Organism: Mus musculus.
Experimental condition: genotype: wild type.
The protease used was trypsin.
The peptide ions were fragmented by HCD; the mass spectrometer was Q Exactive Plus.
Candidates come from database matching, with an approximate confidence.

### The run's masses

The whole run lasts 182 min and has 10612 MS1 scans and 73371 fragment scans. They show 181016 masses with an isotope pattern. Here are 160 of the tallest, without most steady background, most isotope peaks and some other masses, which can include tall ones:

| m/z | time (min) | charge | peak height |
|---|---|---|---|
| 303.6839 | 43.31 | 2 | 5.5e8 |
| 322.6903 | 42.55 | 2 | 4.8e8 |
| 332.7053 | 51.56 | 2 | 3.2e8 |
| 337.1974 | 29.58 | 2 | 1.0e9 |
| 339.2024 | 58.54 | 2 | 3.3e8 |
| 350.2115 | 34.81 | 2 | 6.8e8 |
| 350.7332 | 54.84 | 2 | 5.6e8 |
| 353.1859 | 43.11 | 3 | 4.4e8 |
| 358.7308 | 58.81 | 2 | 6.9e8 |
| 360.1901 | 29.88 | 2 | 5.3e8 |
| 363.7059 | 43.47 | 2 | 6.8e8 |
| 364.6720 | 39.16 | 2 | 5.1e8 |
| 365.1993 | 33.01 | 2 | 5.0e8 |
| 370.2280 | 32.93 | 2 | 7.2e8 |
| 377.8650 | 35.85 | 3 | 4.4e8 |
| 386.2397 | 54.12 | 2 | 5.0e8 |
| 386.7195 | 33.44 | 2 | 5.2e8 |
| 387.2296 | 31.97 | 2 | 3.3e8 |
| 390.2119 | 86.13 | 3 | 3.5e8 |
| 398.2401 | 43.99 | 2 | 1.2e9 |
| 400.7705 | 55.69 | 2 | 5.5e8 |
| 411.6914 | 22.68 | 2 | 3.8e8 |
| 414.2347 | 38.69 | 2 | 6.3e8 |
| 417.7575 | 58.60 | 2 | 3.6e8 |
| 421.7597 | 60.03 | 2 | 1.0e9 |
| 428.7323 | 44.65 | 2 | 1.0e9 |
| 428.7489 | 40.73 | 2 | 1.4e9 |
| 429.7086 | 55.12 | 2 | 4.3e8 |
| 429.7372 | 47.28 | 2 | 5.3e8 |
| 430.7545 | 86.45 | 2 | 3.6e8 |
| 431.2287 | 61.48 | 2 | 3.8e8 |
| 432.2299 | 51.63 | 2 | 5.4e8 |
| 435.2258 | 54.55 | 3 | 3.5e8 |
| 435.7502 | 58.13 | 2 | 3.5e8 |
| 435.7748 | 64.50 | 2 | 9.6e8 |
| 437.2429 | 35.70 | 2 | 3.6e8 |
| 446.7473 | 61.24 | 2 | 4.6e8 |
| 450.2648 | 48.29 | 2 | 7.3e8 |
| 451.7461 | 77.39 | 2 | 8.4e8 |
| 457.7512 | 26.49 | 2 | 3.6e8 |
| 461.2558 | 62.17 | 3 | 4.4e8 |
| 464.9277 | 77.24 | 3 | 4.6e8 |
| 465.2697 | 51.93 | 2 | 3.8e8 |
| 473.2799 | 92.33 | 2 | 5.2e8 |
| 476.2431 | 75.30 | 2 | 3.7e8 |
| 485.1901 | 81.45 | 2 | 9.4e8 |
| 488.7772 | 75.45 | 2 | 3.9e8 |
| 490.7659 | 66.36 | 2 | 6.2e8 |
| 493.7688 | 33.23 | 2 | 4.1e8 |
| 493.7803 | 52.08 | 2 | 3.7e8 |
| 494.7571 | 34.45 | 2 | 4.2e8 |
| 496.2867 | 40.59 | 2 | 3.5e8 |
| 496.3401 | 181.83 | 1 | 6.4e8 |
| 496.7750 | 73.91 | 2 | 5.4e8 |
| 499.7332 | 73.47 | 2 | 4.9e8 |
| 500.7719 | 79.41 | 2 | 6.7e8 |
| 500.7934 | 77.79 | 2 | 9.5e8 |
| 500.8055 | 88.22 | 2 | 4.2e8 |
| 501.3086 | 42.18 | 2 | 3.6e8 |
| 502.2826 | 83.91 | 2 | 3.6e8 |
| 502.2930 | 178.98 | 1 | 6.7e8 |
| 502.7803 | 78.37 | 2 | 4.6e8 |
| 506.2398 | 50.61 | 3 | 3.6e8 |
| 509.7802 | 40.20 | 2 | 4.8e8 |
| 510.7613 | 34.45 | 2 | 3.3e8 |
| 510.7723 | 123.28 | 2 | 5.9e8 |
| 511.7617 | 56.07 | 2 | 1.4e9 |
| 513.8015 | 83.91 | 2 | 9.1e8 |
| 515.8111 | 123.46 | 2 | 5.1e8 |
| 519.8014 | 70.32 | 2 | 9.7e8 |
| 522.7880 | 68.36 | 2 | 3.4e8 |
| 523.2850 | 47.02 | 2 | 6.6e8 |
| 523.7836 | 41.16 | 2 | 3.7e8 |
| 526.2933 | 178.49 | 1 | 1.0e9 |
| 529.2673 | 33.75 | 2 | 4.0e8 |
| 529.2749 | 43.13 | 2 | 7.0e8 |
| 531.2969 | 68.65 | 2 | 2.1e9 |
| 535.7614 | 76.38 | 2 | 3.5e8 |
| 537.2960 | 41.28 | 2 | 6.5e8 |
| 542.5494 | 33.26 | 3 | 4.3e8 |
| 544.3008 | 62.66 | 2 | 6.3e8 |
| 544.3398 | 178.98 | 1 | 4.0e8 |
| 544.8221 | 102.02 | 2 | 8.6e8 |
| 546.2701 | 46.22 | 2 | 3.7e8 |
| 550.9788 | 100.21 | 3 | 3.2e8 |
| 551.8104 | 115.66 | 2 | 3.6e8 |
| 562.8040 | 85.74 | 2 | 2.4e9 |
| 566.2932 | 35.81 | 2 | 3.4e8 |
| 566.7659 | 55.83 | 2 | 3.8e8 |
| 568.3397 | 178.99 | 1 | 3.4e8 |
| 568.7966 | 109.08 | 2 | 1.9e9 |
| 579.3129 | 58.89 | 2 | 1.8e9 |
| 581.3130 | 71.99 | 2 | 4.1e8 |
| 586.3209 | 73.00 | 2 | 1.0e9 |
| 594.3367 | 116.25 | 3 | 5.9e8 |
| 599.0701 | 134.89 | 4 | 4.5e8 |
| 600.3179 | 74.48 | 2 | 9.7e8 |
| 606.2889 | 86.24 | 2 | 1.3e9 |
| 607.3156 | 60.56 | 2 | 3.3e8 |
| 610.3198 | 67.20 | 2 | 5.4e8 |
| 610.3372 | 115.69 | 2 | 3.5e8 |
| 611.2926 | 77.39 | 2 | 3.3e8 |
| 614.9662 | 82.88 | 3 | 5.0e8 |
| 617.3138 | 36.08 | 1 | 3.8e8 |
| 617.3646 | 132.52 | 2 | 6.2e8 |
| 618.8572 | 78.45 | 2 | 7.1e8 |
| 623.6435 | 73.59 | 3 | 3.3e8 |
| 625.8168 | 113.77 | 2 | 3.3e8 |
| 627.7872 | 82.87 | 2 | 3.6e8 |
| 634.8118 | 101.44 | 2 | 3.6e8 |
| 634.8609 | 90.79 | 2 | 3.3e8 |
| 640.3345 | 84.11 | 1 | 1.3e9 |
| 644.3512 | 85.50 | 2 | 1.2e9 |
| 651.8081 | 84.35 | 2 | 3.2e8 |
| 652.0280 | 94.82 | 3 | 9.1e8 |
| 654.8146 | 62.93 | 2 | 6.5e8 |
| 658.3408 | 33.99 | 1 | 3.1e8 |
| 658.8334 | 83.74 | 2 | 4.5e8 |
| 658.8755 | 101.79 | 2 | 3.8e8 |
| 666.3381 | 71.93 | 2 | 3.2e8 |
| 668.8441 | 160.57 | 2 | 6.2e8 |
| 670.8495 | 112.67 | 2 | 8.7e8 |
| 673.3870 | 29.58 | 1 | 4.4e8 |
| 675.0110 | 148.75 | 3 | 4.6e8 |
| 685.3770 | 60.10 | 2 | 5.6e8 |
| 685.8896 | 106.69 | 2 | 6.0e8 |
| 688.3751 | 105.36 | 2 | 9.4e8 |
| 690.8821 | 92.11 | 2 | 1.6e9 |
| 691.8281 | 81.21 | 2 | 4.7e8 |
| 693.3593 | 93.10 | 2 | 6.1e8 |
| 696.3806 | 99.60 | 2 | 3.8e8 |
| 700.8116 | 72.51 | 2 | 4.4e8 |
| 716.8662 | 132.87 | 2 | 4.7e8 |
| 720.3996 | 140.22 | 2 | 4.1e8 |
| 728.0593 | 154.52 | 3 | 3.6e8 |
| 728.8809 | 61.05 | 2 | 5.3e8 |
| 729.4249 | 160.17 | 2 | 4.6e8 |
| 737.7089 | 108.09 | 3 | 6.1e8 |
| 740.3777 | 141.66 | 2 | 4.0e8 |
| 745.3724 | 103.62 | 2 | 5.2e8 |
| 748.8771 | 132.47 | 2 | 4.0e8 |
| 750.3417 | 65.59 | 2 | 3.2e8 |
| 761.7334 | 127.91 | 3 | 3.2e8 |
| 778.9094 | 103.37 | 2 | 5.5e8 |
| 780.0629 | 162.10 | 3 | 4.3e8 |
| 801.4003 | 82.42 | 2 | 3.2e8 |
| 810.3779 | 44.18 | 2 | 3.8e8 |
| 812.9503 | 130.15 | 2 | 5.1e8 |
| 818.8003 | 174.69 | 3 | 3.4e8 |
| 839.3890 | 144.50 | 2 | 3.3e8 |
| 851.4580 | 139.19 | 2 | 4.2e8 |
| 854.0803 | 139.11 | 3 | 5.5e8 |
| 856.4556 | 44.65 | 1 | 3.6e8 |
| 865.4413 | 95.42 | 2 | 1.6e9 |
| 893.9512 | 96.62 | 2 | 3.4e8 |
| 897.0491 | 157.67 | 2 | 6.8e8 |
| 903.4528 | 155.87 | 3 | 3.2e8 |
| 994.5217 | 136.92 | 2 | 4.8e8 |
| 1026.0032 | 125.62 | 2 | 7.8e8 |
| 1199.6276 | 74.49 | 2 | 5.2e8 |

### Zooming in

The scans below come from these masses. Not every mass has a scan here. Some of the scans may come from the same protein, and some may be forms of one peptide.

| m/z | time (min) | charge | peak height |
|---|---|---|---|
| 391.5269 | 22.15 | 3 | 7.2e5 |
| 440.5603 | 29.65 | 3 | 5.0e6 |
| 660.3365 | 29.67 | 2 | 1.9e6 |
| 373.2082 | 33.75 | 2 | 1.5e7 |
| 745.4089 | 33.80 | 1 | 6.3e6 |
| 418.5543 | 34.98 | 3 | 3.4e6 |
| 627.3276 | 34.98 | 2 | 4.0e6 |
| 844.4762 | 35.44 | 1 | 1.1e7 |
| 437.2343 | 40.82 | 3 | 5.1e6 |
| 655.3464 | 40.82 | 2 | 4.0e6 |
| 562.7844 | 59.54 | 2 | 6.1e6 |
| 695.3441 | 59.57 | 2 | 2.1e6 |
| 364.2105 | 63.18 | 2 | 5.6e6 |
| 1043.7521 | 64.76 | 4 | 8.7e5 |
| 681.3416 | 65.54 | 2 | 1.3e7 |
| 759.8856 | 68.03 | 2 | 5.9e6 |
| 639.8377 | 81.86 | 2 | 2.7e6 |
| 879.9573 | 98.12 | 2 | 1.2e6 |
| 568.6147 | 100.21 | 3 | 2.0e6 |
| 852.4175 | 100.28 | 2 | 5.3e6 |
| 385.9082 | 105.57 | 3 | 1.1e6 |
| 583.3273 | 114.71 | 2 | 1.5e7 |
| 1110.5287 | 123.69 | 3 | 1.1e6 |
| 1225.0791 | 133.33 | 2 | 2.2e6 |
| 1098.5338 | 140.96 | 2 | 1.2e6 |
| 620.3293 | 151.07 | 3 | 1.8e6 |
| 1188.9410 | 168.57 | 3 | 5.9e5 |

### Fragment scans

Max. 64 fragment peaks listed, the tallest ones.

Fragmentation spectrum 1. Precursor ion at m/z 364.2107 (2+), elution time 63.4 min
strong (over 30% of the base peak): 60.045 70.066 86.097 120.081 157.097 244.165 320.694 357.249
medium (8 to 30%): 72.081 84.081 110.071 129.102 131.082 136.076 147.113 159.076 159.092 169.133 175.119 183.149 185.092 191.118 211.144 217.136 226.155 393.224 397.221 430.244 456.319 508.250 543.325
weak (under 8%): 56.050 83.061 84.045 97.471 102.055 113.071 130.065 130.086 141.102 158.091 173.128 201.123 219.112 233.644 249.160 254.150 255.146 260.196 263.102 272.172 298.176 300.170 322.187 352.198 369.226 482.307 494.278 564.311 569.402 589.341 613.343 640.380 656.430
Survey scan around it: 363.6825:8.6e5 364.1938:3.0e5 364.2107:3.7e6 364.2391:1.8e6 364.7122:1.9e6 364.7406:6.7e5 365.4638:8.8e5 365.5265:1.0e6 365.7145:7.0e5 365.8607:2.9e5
Peaks accounted for:
175.119	y1 +R
430.244	y4 +SPA
543.325	y5 +L
640.380	y6 +P
320.694	y6++
185.092	b2 +SP
298.176	b3 +L
158.091	y1-NH3
60.045	a1
157.097	a2
173.128	internal LS-CO
183.149	internal PL-CO
201.123	internal LS
211.144	internal PL
70.066	Imm-P
86.097	Imm-L/I
ID: SPLSPAR
ID confidence: 0.20
Next best: SPSLAPR (confidence 0.05)
The fragments do not clearly separate these candidates.

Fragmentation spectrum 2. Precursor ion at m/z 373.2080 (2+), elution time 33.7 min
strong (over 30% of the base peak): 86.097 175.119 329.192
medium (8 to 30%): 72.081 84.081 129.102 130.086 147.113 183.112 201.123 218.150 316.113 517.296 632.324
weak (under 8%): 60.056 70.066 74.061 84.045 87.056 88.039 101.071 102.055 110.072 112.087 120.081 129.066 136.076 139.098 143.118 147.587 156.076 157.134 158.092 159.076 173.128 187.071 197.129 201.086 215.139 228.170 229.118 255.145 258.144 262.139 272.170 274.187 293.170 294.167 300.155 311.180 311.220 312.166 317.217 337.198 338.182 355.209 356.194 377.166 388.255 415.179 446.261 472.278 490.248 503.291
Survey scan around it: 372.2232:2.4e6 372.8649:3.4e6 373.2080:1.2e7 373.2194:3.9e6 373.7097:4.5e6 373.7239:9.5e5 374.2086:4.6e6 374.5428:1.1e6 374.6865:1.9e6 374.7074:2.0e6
Peaks accounted for:
147.113	y1 +K
218.150	y2 +A
317.217	y3 +V
446.261	y4 +E
517.296	y5 +A
632.324	y6 +D
229.118	b2 +LD
300.155	b3 +A
129.102	y1-H2O
130.086	y1-NH3
201.123	a2
159.076	internal DA-CO
187.071	internal DA
201.086	internal AE
316.113	internal DAE
415.179	internal DAEV
72.081	Imm-V
84.045	Imm-E-H2O
84.081	Imm-K-NH3
86.097	Imm-L/I
88.039	Imm-D
102.055	Imm-E
ID: LDAEVAK
ID confidence: 0.99

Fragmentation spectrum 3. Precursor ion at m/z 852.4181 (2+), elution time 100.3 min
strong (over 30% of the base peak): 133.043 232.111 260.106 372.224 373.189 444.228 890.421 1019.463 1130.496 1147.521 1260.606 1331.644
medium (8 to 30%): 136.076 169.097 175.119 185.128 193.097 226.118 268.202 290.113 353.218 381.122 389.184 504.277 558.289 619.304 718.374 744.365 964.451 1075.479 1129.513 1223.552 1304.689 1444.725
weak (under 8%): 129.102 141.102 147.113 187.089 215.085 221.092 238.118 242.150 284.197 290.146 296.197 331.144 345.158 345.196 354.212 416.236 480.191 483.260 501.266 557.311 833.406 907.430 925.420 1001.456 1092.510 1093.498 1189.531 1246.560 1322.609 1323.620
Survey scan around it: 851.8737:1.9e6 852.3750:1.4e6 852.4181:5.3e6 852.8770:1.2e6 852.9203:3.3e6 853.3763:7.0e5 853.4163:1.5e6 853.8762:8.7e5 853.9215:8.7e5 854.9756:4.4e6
Peaks accounted for:
175.119	y1 +R
290.146	y2 +D
504.277	y4 +TL
619.304	y5 +D
718.374	y6 +V
833.406	y7 +D
890.421	y8 +G
1019.463	y9 +E
1147.521	y10 +Q
1260.606	y11 +L
1331.644	y12 +A
1444.725	y13 +I
260.106	b2 +C[Carbamidomethyl]V
373.189	b3 +I
444.228	b4 +A
557.311	b5 +L
1001.456	y9-H2O
1129.513	y10-H2O
1130.496	y10-NH3
133.043	a1
232.111	a2
345.196	a3
185.128	internal IA
242.150	internal LQ
284.197	internal VIA
ID: C[Carbamidomethyl]VIALQEGDVDTLDR
ID confidence: 0.99
Another precursor seems to contribute: GYC[Carbamidomethyl]VMQGYWGEPQK (2+, m/z 851.87): y1 147.113, b2 221.092, y3 372.224, b3 381.122, b4 480.191, y4 501.266, y5 558.289, y6 744.365, y7 907.430, y8 964.451, y9 1092.510, y10 1223.552

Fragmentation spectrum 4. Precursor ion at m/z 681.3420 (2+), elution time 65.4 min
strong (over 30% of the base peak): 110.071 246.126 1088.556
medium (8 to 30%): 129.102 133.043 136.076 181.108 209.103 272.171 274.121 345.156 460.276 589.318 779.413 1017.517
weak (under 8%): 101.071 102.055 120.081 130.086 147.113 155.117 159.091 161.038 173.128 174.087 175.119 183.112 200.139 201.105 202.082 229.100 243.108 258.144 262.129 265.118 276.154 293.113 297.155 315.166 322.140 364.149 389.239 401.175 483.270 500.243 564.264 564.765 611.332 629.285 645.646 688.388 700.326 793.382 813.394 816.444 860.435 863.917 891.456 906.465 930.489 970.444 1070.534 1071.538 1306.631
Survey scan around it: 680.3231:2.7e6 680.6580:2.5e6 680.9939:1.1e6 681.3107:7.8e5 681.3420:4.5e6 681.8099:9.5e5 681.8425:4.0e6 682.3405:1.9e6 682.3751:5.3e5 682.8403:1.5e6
Peaks accounted for:
147.113	y1 +K
276.154	y2 +E
389.239	y3 +L
460.276	y4 +A
589.318	y5 +E
688.388	y6 +V
816.444	y7 +Q
930.489	y8 +N
1017.517	y9 +S
1088.556	y10 +A
274.121	b2 +C[Carbamidomethyl]I
345.156	b3 +A
129.102	y1-H2O
130.086	y1-NH3
258.144	y2-H2O
1071.538	y10-NH3
133.043	a1
246.126	a2
174.087	internal SN-CO
202.082	internal SN
243.108	internal NQ
401.175	internal ASNQ
101.071	Imm-Q
102.055	Imm-E
ID: C[Carbamidomethyl]IASNQVEALEK
ID confidence: 0.99

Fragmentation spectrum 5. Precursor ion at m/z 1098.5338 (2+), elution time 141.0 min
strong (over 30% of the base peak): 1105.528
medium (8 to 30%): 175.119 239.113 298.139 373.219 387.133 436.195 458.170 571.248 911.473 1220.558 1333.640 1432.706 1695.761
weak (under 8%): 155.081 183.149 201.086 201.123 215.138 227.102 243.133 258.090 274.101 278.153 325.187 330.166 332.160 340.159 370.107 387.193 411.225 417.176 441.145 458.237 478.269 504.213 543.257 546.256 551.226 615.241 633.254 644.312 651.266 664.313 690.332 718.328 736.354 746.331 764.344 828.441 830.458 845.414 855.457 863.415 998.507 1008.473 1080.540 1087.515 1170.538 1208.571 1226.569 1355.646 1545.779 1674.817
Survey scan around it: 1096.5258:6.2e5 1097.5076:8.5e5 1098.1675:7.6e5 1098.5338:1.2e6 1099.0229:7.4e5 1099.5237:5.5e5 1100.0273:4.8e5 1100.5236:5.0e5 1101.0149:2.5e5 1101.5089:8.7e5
Peaks accounted for:
175.119	y1 +R
436.195	y3 +TC[Carbamidomethyl]
551.226	y4 +D
664.313	y5 +I
1008.473	y9
1105.528	y10 +P
1220.558	y11 +D
1333.640	y12 +L
1432.706	y13 +V
1545.779	y14 +L
1674.817	y15 +E
201.086	b2 +EA
651.266	b6
764.344	b7 +L
863.415	b8 +V
1087.515	y10-H2O
417.176	b4-H2O
504.213	b5-H2O
633.254	b6-H2O
746.331	b7-H2O
845.414	b8-H2O
736.354	a7
155.081	internal PG
215.138	internal EL-CO
243.133	internal EL
330.166	internal SEL
ID: EASFSELVLDPGTSVIDTC[Carbamidomethyl]R
ID confidence: 0.99

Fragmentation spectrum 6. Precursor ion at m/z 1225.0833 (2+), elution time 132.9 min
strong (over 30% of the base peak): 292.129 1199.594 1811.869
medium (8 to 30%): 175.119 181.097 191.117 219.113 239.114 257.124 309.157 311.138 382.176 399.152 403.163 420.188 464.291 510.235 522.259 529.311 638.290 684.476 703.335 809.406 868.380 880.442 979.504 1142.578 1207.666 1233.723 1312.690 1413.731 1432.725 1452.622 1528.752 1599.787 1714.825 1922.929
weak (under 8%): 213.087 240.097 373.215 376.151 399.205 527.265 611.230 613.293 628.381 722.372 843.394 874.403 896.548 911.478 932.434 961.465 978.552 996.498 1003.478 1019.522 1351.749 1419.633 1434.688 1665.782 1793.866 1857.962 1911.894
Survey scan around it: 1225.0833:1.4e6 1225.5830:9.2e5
Peaks accounted for:
464.291	y4
722.372	y6 +EE
809.406	y7 +S
880.442	y8 +A
979.504	y9 +V
1142.578	y10 +Y
1199.594	y11 +G
1312.690	y12 +I
1413.731	y13 +T
1528.752	y14 +D
1599.787	y15 +A
1714.825	y16 +D
1811.869	y17 +P
219.113	b2 +AF
382.176	b3 +Y
510.235	b4 +Q
638.290	b5 +Q
1793.866	y17-H2O
961.465	y18-H2O++
191.117	a2
213.087	internal PD
257.124	internal QQ
292.129	internal YQ
311.138	internal FY
399.152	internal PDAD
420.188	internal YQQ
ID: AFYQQPDADTIGYVASEEAFVK
ID confidence: 0.99

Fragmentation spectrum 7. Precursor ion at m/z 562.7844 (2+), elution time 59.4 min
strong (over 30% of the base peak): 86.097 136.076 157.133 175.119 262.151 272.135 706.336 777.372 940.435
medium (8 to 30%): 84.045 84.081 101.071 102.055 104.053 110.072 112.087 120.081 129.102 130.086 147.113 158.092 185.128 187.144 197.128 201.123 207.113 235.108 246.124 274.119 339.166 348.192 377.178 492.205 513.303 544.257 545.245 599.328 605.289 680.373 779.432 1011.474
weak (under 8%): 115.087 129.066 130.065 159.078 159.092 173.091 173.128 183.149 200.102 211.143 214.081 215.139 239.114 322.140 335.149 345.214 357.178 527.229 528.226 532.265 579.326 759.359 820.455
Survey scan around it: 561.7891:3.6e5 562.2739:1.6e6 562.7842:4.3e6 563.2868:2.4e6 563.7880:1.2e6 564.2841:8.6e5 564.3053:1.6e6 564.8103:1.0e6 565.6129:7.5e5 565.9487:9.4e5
Peaks accounted for:
175.119	y1 +R
262.151	y2 +S
377.178	y3 +D
492.205	y4 +N[Deamidated]
605.289	y5 +I
706.336	y6 +T
777.372	y7 +A
940.435	y8 +Y
1011.474	y9 +A
185.128	b2 +LA
348.192	b3 +Y
158.092	y1-NH3
759.359	y7-H2O
157.133	a2
173.091	internal AT
187.144	internal TI-CO
197.128	internal TI-H2O
207.113	internal AY-CO
215.139	internal TI
235.108	internal AY
86.097	Imm-L/I
112.087	Imm-R-NH3
136.076	Imm-Y
ID: LAYATIN[Deamidated]DSR
ID confidence: 0.99

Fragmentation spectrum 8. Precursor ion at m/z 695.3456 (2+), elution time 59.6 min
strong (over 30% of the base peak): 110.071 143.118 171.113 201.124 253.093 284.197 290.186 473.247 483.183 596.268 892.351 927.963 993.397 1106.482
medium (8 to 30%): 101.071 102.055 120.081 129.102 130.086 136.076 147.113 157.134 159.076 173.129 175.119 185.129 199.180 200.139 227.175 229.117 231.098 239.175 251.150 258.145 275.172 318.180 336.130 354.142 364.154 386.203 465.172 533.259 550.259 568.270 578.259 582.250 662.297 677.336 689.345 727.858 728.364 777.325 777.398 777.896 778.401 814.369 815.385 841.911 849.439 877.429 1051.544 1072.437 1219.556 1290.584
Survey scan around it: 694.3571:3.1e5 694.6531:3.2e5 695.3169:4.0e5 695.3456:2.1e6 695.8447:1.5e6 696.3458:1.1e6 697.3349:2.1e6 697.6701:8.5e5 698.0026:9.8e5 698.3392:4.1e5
Peaks accounted for:
147.113	y1 +K
275.172	y2 +Q
533.259	y4 +EE
662.297	y5 +E
777.325	y6 +D
892.351	y7 +D
993.397	y8 +T
1106.482	y9 +L
1219.556	y10 +I
171.113	b2 +VA
284.197	b3 +I
129.102	y1-H2O
130.086	y1-NH3
258.145	y2-NH3
386.203	y3-H2O
143.118	a2
101.071	Imm-Q
102.055	Imm-E
ID: VAILTDDEEEQK
ID confidence: 0.90

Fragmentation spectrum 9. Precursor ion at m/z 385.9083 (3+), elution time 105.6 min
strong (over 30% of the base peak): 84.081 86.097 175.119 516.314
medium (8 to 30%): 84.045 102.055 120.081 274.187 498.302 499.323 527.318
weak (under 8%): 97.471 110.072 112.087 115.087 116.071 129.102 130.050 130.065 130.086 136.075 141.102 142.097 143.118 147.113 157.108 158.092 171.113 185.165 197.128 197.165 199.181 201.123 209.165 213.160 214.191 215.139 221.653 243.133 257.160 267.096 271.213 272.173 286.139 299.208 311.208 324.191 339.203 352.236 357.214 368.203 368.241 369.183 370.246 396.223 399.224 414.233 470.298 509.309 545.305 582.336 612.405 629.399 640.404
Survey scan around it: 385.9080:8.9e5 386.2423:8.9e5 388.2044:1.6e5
Peaks accounted for:
175.119	y1 +R
274.187	y2 +V
516.314	y4 +EL
629.399	y5 +L
357.214	b3 +KLD
470.298	b4 +I
527.318	b5 +G
640.404	b6 +L
157.108	y1-H2O
158.092	y1-NH3
257.160	y2-NH3
370.246	y3-NH3
498.302	y4-H2O
339.203	b3-H2O
509.309	b5-H2O
214.191	a2
499.323	a5
612.405	a6
143.118	internal IG-CO
171.113	internal IG
185.165	internal LV-CO
213.160	internal LV
215.139	internal LE-CO
243.133	internal LE
286.139	internal DIG
399.224	internal LDIG
84.045	Imm-E-H2O
84.081	Imm-K-NH3
86.097	Imm-L/I
102.055	Imm-E
112.087	Imm-R-NH3
ID: KLDIGLELVR
ID confidence: 0.99

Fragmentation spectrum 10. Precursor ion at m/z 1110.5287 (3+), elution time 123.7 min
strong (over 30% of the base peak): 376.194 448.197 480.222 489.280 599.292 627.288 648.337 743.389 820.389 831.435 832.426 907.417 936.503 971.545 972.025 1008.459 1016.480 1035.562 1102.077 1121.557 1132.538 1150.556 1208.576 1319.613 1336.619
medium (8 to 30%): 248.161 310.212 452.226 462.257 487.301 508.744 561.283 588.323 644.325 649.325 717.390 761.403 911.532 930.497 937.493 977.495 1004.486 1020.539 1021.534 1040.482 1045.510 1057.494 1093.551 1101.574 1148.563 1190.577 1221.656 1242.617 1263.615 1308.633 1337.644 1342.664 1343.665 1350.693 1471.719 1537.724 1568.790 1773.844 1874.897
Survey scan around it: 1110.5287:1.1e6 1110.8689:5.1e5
Peaks accounted for:
248.161	y2 +TK
462.257	y4 +DV
648.337	y5 +W
820.389	y7 +GD
907.417	y8 +S
1008.459	y9 +T
1121.557	y10 +I
1208.576	y11 +S
1336.619	y12 +Q
448.197	b3 +FYH
561.283	b4 +I
761.403	b6 +TV
1150.556	b10
1190.577	y11-H2O
1319.613	y12-NH3
644.325	b5-H2O
743.389	b6-H2O
1004.486	b9-H2O
1132.538	b10-H2O
1343.665	b12-H2O
ID: FYHITVSSSQPNSSNDNIQSITSGDWDVTK at M+2
ID confidence: 0.75

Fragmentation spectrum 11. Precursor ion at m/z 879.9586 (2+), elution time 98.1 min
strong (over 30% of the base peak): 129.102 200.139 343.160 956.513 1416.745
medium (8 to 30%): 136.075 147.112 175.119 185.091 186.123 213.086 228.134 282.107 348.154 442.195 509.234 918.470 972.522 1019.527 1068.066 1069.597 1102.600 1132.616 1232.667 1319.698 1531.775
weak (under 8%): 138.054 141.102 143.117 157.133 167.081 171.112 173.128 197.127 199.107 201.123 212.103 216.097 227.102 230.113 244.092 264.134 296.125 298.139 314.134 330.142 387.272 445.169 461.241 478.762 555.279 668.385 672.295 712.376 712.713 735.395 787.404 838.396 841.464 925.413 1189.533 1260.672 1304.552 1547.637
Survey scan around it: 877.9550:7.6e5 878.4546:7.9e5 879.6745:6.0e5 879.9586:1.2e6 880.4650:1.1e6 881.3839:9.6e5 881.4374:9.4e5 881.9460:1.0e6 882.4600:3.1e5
Peaks accounted for:
175.119	y1 +R
387.272	y3 +VL
956.513	y8
478.762	y8++
1069.597	y9 +L
1232.667	y10 +Y
1319.698	y11 +S
1416.745	y12 +P
1531.775	y13 +D
228.134	b2 +[Carbamidomethyl]-VA
343.160	b3 +D
509.234	b5-H2O
672.295	b6-H2O
129.102	a1
200.139	a2
167.081	internal PS-H2O
171.112	internal PT-CO
185.091	internal PS
199.107	internal PT
212.103	internal TQ-H2O
213.086	internal DP
216.097	internal QD-CO
230.113	internal TQ
244.092	internal QD
330.142	internal PSY-H2O
348.154	internal PSY
461.241	internal PSYL
136.075	Imm-Y
ID: [Carbamidomethyl]-VADPSYLPTQQDVLR
ID confidence: 0.70

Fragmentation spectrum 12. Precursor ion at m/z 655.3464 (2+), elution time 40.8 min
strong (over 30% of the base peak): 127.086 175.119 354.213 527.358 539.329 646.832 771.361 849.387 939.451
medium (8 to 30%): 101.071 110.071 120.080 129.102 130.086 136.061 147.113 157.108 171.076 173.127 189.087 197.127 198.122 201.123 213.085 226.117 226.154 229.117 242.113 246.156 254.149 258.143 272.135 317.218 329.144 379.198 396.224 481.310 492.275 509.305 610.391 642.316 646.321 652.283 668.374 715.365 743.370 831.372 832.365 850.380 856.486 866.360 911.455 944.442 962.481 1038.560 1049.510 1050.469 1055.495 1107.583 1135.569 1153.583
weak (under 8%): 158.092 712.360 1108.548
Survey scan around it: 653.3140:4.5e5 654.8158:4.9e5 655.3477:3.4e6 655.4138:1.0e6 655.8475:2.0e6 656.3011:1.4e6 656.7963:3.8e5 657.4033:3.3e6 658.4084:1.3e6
Peaks accounted for:
175.119	y1 +R
539.329	y5
668.374	y6 +E
1038.560	y9 +LQE
1153.583	y10 +D
272.135	b2 +RD
642.316	b5 +LQE
771.361	b6 +E
939.451	b8 +PA
1135.569	b10 +PV
157.108	y1-H2O
158.092	y1-NH3
354.213	y3-NH3
743.370	a6
911.455	a8
1107.583	a10
646.832	precursor-NH3++
101.071	Imm-Q
ID: RDLQEEPAPVR
ID confidence: 0.99

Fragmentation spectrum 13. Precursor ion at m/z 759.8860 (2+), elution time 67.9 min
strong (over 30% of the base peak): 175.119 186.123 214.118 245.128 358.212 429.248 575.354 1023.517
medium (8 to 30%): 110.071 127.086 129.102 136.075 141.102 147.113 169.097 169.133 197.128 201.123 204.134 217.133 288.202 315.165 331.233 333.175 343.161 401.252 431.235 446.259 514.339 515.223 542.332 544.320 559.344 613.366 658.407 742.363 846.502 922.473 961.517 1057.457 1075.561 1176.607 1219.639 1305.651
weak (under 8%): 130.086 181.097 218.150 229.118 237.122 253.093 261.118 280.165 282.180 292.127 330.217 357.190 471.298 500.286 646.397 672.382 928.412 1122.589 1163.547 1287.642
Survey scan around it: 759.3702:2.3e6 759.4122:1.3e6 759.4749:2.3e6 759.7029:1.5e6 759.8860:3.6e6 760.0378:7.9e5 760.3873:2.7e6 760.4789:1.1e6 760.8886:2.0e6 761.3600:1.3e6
Peaks accounted for:
147.113	y1 +K
204.134	y2 +G
333.175	y3 +E
446.259	y4 +I
559.344	y5 +L
658.407	y6 +V
961.517	y9 +N[Deamidated]ST
1075.561	y10 +N
1176.607	y11 +T
1305.651	y12 +E
214.118	b2 +NV
343.161	b3 +E
129.102	y1-H2O
130.086	y1-NH3
1287.642	y12-H2O
186.123	a2
315.165	a3
ID: NVETNN[Deamidated]STVLIEGK
ID confidence: 0.95

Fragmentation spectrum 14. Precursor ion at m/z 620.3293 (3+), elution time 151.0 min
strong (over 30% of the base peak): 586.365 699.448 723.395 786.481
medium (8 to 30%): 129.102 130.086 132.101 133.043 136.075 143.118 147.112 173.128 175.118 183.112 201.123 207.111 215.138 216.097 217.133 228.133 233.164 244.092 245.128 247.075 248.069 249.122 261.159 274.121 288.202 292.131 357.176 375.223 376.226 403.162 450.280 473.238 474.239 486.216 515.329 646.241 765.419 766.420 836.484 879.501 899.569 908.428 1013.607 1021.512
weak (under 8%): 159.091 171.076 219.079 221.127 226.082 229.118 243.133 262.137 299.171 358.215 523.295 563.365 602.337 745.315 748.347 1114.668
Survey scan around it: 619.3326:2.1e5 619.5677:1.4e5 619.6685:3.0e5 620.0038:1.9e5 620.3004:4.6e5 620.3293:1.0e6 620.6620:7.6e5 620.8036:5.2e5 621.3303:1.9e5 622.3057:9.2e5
Peaks accounted for:
175.118	y1 +R
288.202	y2 +I
515.329	y4 +NI
586.365	y5 +A
699.448	y6 +L
786.481	y7 +S
899.569	y8 +I
1013.607	y9 +N
244.092	b2 +NE
357.176	b3 +L
486.216	b4 +E
745.315	b6 +C[Carbamidomethyl]V
226.082	b2-H2O
216.097	a2
173.128	internal VT-CO
183.112	internal VT-H2O
201.123	internal VT
215.138	internal EL-CO
228.133	internal NI
243.133	internal EL
299.171	internal LAN
403.162	internal LEC[Carbamidomethyl]
133.043	Imm-C(cam)
ID: NELEC[Carbamidomethyl]VTNISLANIIR
ID confidence: 0.99

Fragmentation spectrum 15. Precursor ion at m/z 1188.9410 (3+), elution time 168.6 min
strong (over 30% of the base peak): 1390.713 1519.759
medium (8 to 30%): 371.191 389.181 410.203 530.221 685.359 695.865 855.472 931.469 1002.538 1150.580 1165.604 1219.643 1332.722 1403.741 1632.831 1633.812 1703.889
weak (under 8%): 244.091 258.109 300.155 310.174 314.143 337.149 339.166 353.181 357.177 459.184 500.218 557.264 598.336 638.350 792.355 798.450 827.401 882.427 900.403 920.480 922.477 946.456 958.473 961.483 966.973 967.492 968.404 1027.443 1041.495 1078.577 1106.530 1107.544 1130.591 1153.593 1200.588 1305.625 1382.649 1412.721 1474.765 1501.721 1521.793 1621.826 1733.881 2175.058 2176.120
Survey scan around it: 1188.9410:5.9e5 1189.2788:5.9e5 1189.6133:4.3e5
Peaks accounted for:
598.336	y4
685.359	y5 +S
798.450	y6 +L
855.472	y7 +G
1002.538	y8 +F
1165.604	y9 +Y
1390.713	y11 +PQ
695.865	y11++
1519.759	y12 +E
1632.831	y13 +I
1703.889	y14 +A
300.155	b3 +LDA
371.191	b4 +A
1106.530	b10
1219.643	b11 +L
1332.722	b12 +L
1403.741	b13 +A
1733.881	b16 +SEN
931.469	b17++ +Q
966.973	b18++ +A
2175.058	b20 +IE
1200.588	b22++ +PQ
1501.721	y12-H2O
353.181	b4-H2O
922.477	b17-H2O++
958.473	b18-NH3++
244.091	internal EN
258.109	internal DAA
339.166	internal IEN-H2O
357.177	internal IEN
389.181	internal PQY
459.184	internal SENQ
ID: LDAAIENIEHLLASENQAIEPQYFGLSYLFR
ID confidence: 0.99

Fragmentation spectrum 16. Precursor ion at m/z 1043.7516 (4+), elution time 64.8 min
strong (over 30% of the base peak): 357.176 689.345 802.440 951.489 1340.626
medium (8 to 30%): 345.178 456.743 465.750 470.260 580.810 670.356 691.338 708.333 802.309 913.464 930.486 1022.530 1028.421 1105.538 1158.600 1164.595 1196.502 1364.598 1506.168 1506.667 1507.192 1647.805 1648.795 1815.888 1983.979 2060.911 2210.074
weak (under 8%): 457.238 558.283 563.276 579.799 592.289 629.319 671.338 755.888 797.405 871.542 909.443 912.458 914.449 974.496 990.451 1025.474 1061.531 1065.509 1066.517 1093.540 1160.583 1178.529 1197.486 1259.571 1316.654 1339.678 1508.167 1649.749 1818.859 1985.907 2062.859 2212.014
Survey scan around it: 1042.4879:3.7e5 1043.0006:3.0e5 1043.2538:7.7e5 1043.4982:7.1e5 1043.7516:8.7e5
Peaks accounted for: none
ID: no reliable match

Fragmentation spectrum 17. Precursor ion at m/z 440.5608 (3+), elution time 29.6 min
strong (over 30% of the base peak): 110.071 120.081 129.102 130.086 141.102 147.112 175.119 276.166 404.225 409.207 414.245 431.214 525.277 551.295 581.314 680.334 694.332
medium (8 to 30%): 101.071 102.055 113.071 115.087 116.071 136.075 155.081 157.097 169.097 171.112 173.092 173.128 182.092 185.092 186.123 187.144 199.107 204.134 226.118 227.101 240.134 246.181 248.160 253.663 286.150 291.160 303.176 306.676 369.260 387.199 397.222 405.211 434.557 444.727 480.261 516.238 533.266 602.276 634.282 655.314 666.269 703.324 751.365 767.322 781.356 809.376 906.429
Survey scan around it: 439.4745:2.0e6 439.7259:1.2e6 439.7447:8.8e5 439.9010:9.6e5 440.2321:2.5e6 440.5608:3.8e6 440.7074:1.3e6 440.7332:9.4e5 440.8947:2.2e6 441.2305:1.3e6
Peaks accounted for:
175.119	y1 +R
276.166	y2 +T
404.225	y3 +Q
551.295	y4 +F
680.334	y5 +E
809.376	y6 +E
906.429	y7 +P
286.150	b2 +RE
414.245	b3 +K
387.199	y3-NH3
397.222	b3-NH3
751.365	b6-H2O
434.557	precursor-H2O+++
101.071	Imm-Q
102.055	Imm-E
120.081	Imm-F
ID: REKPEEFQTR
ID confidence: 0.99

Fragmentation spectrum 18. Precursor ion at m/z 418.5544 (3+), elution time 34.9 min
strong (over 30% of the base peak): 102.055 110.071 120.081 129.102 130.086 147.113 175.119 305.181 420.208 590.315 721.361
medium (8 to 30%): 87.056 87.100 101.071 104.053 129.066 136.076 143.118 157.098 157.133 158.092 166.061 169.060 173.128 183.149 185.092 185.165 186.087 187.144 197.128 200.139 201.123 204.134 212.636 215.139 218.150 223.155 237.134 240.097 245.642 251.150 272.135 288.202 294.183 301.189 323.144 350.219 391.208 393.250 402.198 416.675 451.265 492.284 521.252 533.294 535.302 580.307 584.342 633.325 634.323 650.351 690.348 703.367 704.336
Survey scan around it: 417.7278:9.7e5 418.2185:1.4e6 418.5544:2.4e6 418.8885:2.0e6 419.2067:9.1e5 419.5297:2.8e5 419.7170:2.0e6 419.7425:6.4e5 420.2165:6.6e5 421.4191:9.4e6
Peaks accounted for:
147.113	y1 +K
218.150	y2 +A
305.181	y3 +S
420.208	y4 +D
533.294	y5 +L
590.315	y6 +G
521.252	y10++
350.219	b3 +LVH
535.302	b5 +GQ
721.361	b7 +EG
129.102	y1-H2O
130.086	y1-NH3
200.139	y2-H2O
201.123	y2-NH3
402.198	y4-H2O
704.336	b7-NH3
185.165	a2
323.144	internal HGQ
101.071	Imm-Q
102.055	Imm-E
110.071	Imm-H
ID: LVHGQEGLDSAK
ID confidence: 0.99

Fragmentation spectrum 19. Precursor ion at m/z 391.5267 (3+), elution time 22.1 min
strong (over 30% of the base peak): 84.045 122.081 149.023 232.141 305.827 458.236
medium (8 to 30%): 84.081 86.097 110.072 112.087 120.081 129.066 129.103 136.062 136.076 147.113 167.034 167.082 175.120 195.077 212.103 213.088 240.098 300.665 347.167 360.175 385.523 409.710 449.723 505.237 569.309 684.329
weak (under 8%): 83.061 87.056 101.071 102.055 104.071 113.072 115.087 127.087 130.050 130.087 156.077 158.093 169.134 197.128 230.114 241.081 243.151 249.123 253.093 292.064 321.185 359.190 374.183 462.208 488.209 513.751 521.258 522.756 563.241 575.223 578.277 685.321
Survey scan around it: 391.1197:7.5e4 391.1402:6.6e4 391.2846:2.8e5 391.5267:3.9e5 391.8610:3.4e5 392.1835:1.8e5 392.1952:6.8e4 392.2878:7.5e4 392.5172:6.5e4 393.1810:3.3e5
Peaks accounted for:
175.120	y1 +R
232.141	y2 +G
347.167	y3 +D
563.241	y5 +TD
360.175	y6++ +R
409.710	y7++ +V
458.236	y8++ +P
305.827	y8+++
522.756	y9++ +E
158.093	y1-NH3
449.723	y8-NH3++
513.751	y9-H2O++
240.098	b2-H2O
241.081	b2-NH3
101.071	a1
230.114	a2
385.523	precursor-H2O+++
488.209	internal RTDD
684.329	internal PVRTDD
84.045	Imm-E-H2O
102.055	Imm-E
112.087	Imm-R-NH3
ID: QEPVRTDDGR
ID confidence: 0.99

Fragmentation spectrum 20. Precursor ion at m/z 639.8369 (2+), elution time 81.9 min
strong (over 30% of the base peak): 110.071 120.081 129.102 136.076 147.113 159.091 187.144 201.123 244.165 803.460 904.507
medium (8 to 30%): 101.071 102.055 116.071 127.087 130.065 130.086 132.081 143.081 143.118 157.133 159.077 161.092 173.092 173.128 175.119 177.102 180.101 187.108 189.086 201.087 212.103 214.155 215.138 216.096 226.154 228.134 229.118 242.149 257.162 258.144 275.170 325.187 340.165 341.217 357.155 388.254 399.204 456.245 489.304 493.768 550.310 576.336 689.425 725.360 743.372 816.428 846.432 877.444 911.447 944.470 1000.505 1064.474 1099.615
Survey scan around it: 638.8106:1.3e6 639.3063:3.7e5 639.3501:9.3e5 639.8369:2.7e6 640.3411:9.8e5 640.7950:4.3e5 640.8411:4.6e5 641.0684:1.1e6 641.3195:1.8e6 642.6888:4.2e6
Peaks accounted for:
147.113	y1 +K
275.170	y2 +Q
388.254	y3 +I
489.304	y4 +T
576.336	y5 +S
803.460	y7 +NL
904.507	y8 +T
189.086	b2 +TS
129.102	y1-H2O
130.086	y1-NH3
257.162	y2-H2O
258.144	y2-NH3
357.155	b3-H2O
161.092	a2
101.071	Imm-Q
159.091	Imm-W
ID: TSWTNLSTIQK
ID confidence: 0.99

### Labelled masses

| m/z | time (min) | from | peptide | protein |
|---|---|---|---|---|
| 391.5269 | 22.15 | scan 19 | QEPVRTDDGR | Rhob |
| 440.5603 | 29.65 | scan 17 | REKPEEFQTR | Ctnna2 |
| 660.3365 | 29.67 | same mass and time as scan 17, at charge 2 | REKPEEFQTR | Ctnna2 |
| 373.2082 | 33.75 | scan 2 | LDAEVAK | Ctnna2 |
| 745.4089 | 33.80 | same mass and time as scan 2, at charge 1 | LDAEVAK | Ctnna2 |
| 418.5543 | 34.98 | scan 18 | LVHGQEGLDSAK | Yars2 |
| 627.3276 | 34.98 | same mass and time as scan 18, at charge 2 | LVHGQEGLDSAK | Yars2 |
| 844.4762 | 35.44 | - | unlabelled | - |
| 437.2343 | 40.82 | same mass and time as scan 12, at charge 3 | RDLQEEPAPVR | Lrpprc |
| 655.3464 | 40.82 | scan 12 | RDLQEEPAPVR | Lrpprc |
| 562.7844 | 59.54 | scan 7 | LAYATIN[Deamidated]DSR | Dpp6 |
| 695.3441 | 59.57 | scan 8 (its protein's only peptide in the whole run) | VAILTDDEEEQK | Mfsd6 (rests on one peptide) |
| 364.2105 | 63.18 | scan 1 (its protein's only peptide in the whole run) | SPLSPAR (only a guess) | Micall2, if the peptide is right (rests on one peptide) |
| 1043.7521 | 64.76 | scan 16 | unlabelled | - |
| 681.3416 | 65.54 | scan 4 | C[Carbamidomethyl]IASNQVEALEK | Lrpprc |
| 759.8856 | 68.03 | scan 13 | NVETNN[Deamidated]STVLIEGK | Dpp6 |
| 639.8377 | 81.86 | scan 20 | TSWTNLSTIQK | Tdrkh |
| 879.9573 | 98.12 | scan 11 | [Carbamidomethyl]-VADPSYLPTQQDVLR (uncertain) | Gnaq, if the peptide is right |
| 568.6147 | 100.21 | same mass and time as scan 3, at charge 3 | C[Carbamidomethyl]VIALQEGDVDTLDR | Ctnna2 |
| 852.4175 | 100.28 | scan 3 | C[Carbamidomethyl]VIALQEGDVDTLDR | Ctnna2 |
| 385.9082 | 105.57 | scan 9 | KLDIGLELVR | Tdrkh |
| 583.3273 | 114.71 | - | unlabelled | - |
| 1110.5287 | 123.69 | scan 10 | FYHITVSSSQPNSSNDNIQSITSGDWDVTK at M+2 (uncertain) | Dpp6, if the peptide is right |
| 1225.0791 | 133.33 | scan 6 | AFYQQPDADTIGYVASEEAFVK | Cltb |
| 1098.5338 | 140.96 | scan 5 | EASFSELVLDPGTSVIDTC[Carbamidomethyl]R | Yars2 |
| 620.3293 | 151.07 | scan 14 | NELEC[Carbamidomethyl]VTNISLANIIR | Wasf1 |
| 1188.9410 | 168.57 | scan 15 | LDAAIENIEHLLASENQAIEPQYFGLSYLFR | Lrpprc |

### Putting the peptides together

- Scans 2, 3 and 17: 3 peptides of Catenin alpha-2 (Ctnna2, Q61301). These scans cover residues 524-538, 697-703 and 919-928 of its 953 residues.
- Scans 4, 12 and 15: 3 peptides of Leucine-rich PPR motif-containing protein, mitochondrial (Lrpprc, Q6PB66). These scans cover residues 66-76, 929-940 and 1191-1221 of its 1392 residues.
- Scans 5 and 18: 2 peptides of Tyrosine--tRNA ligase, mitochondrial (Yars2, Q8BYL4). These scans cover residues 351-362 and 390-409 of its 472 residues.
- Scans 7 and 13: 2 peptides of A-type potassium channel modulatory protein DPP6 (Dpp6, Q9Z218). These scans cover residues 108-121 and 252-261 of its 804 residues. Scan 10 may belong here too.
- Scans 9 and 20: 2 peptides of Tudor and KH domain-containing protein (Tdrkh, Q80VL1). These scans cover residues 6-16 and 479-488 of its 560 residues.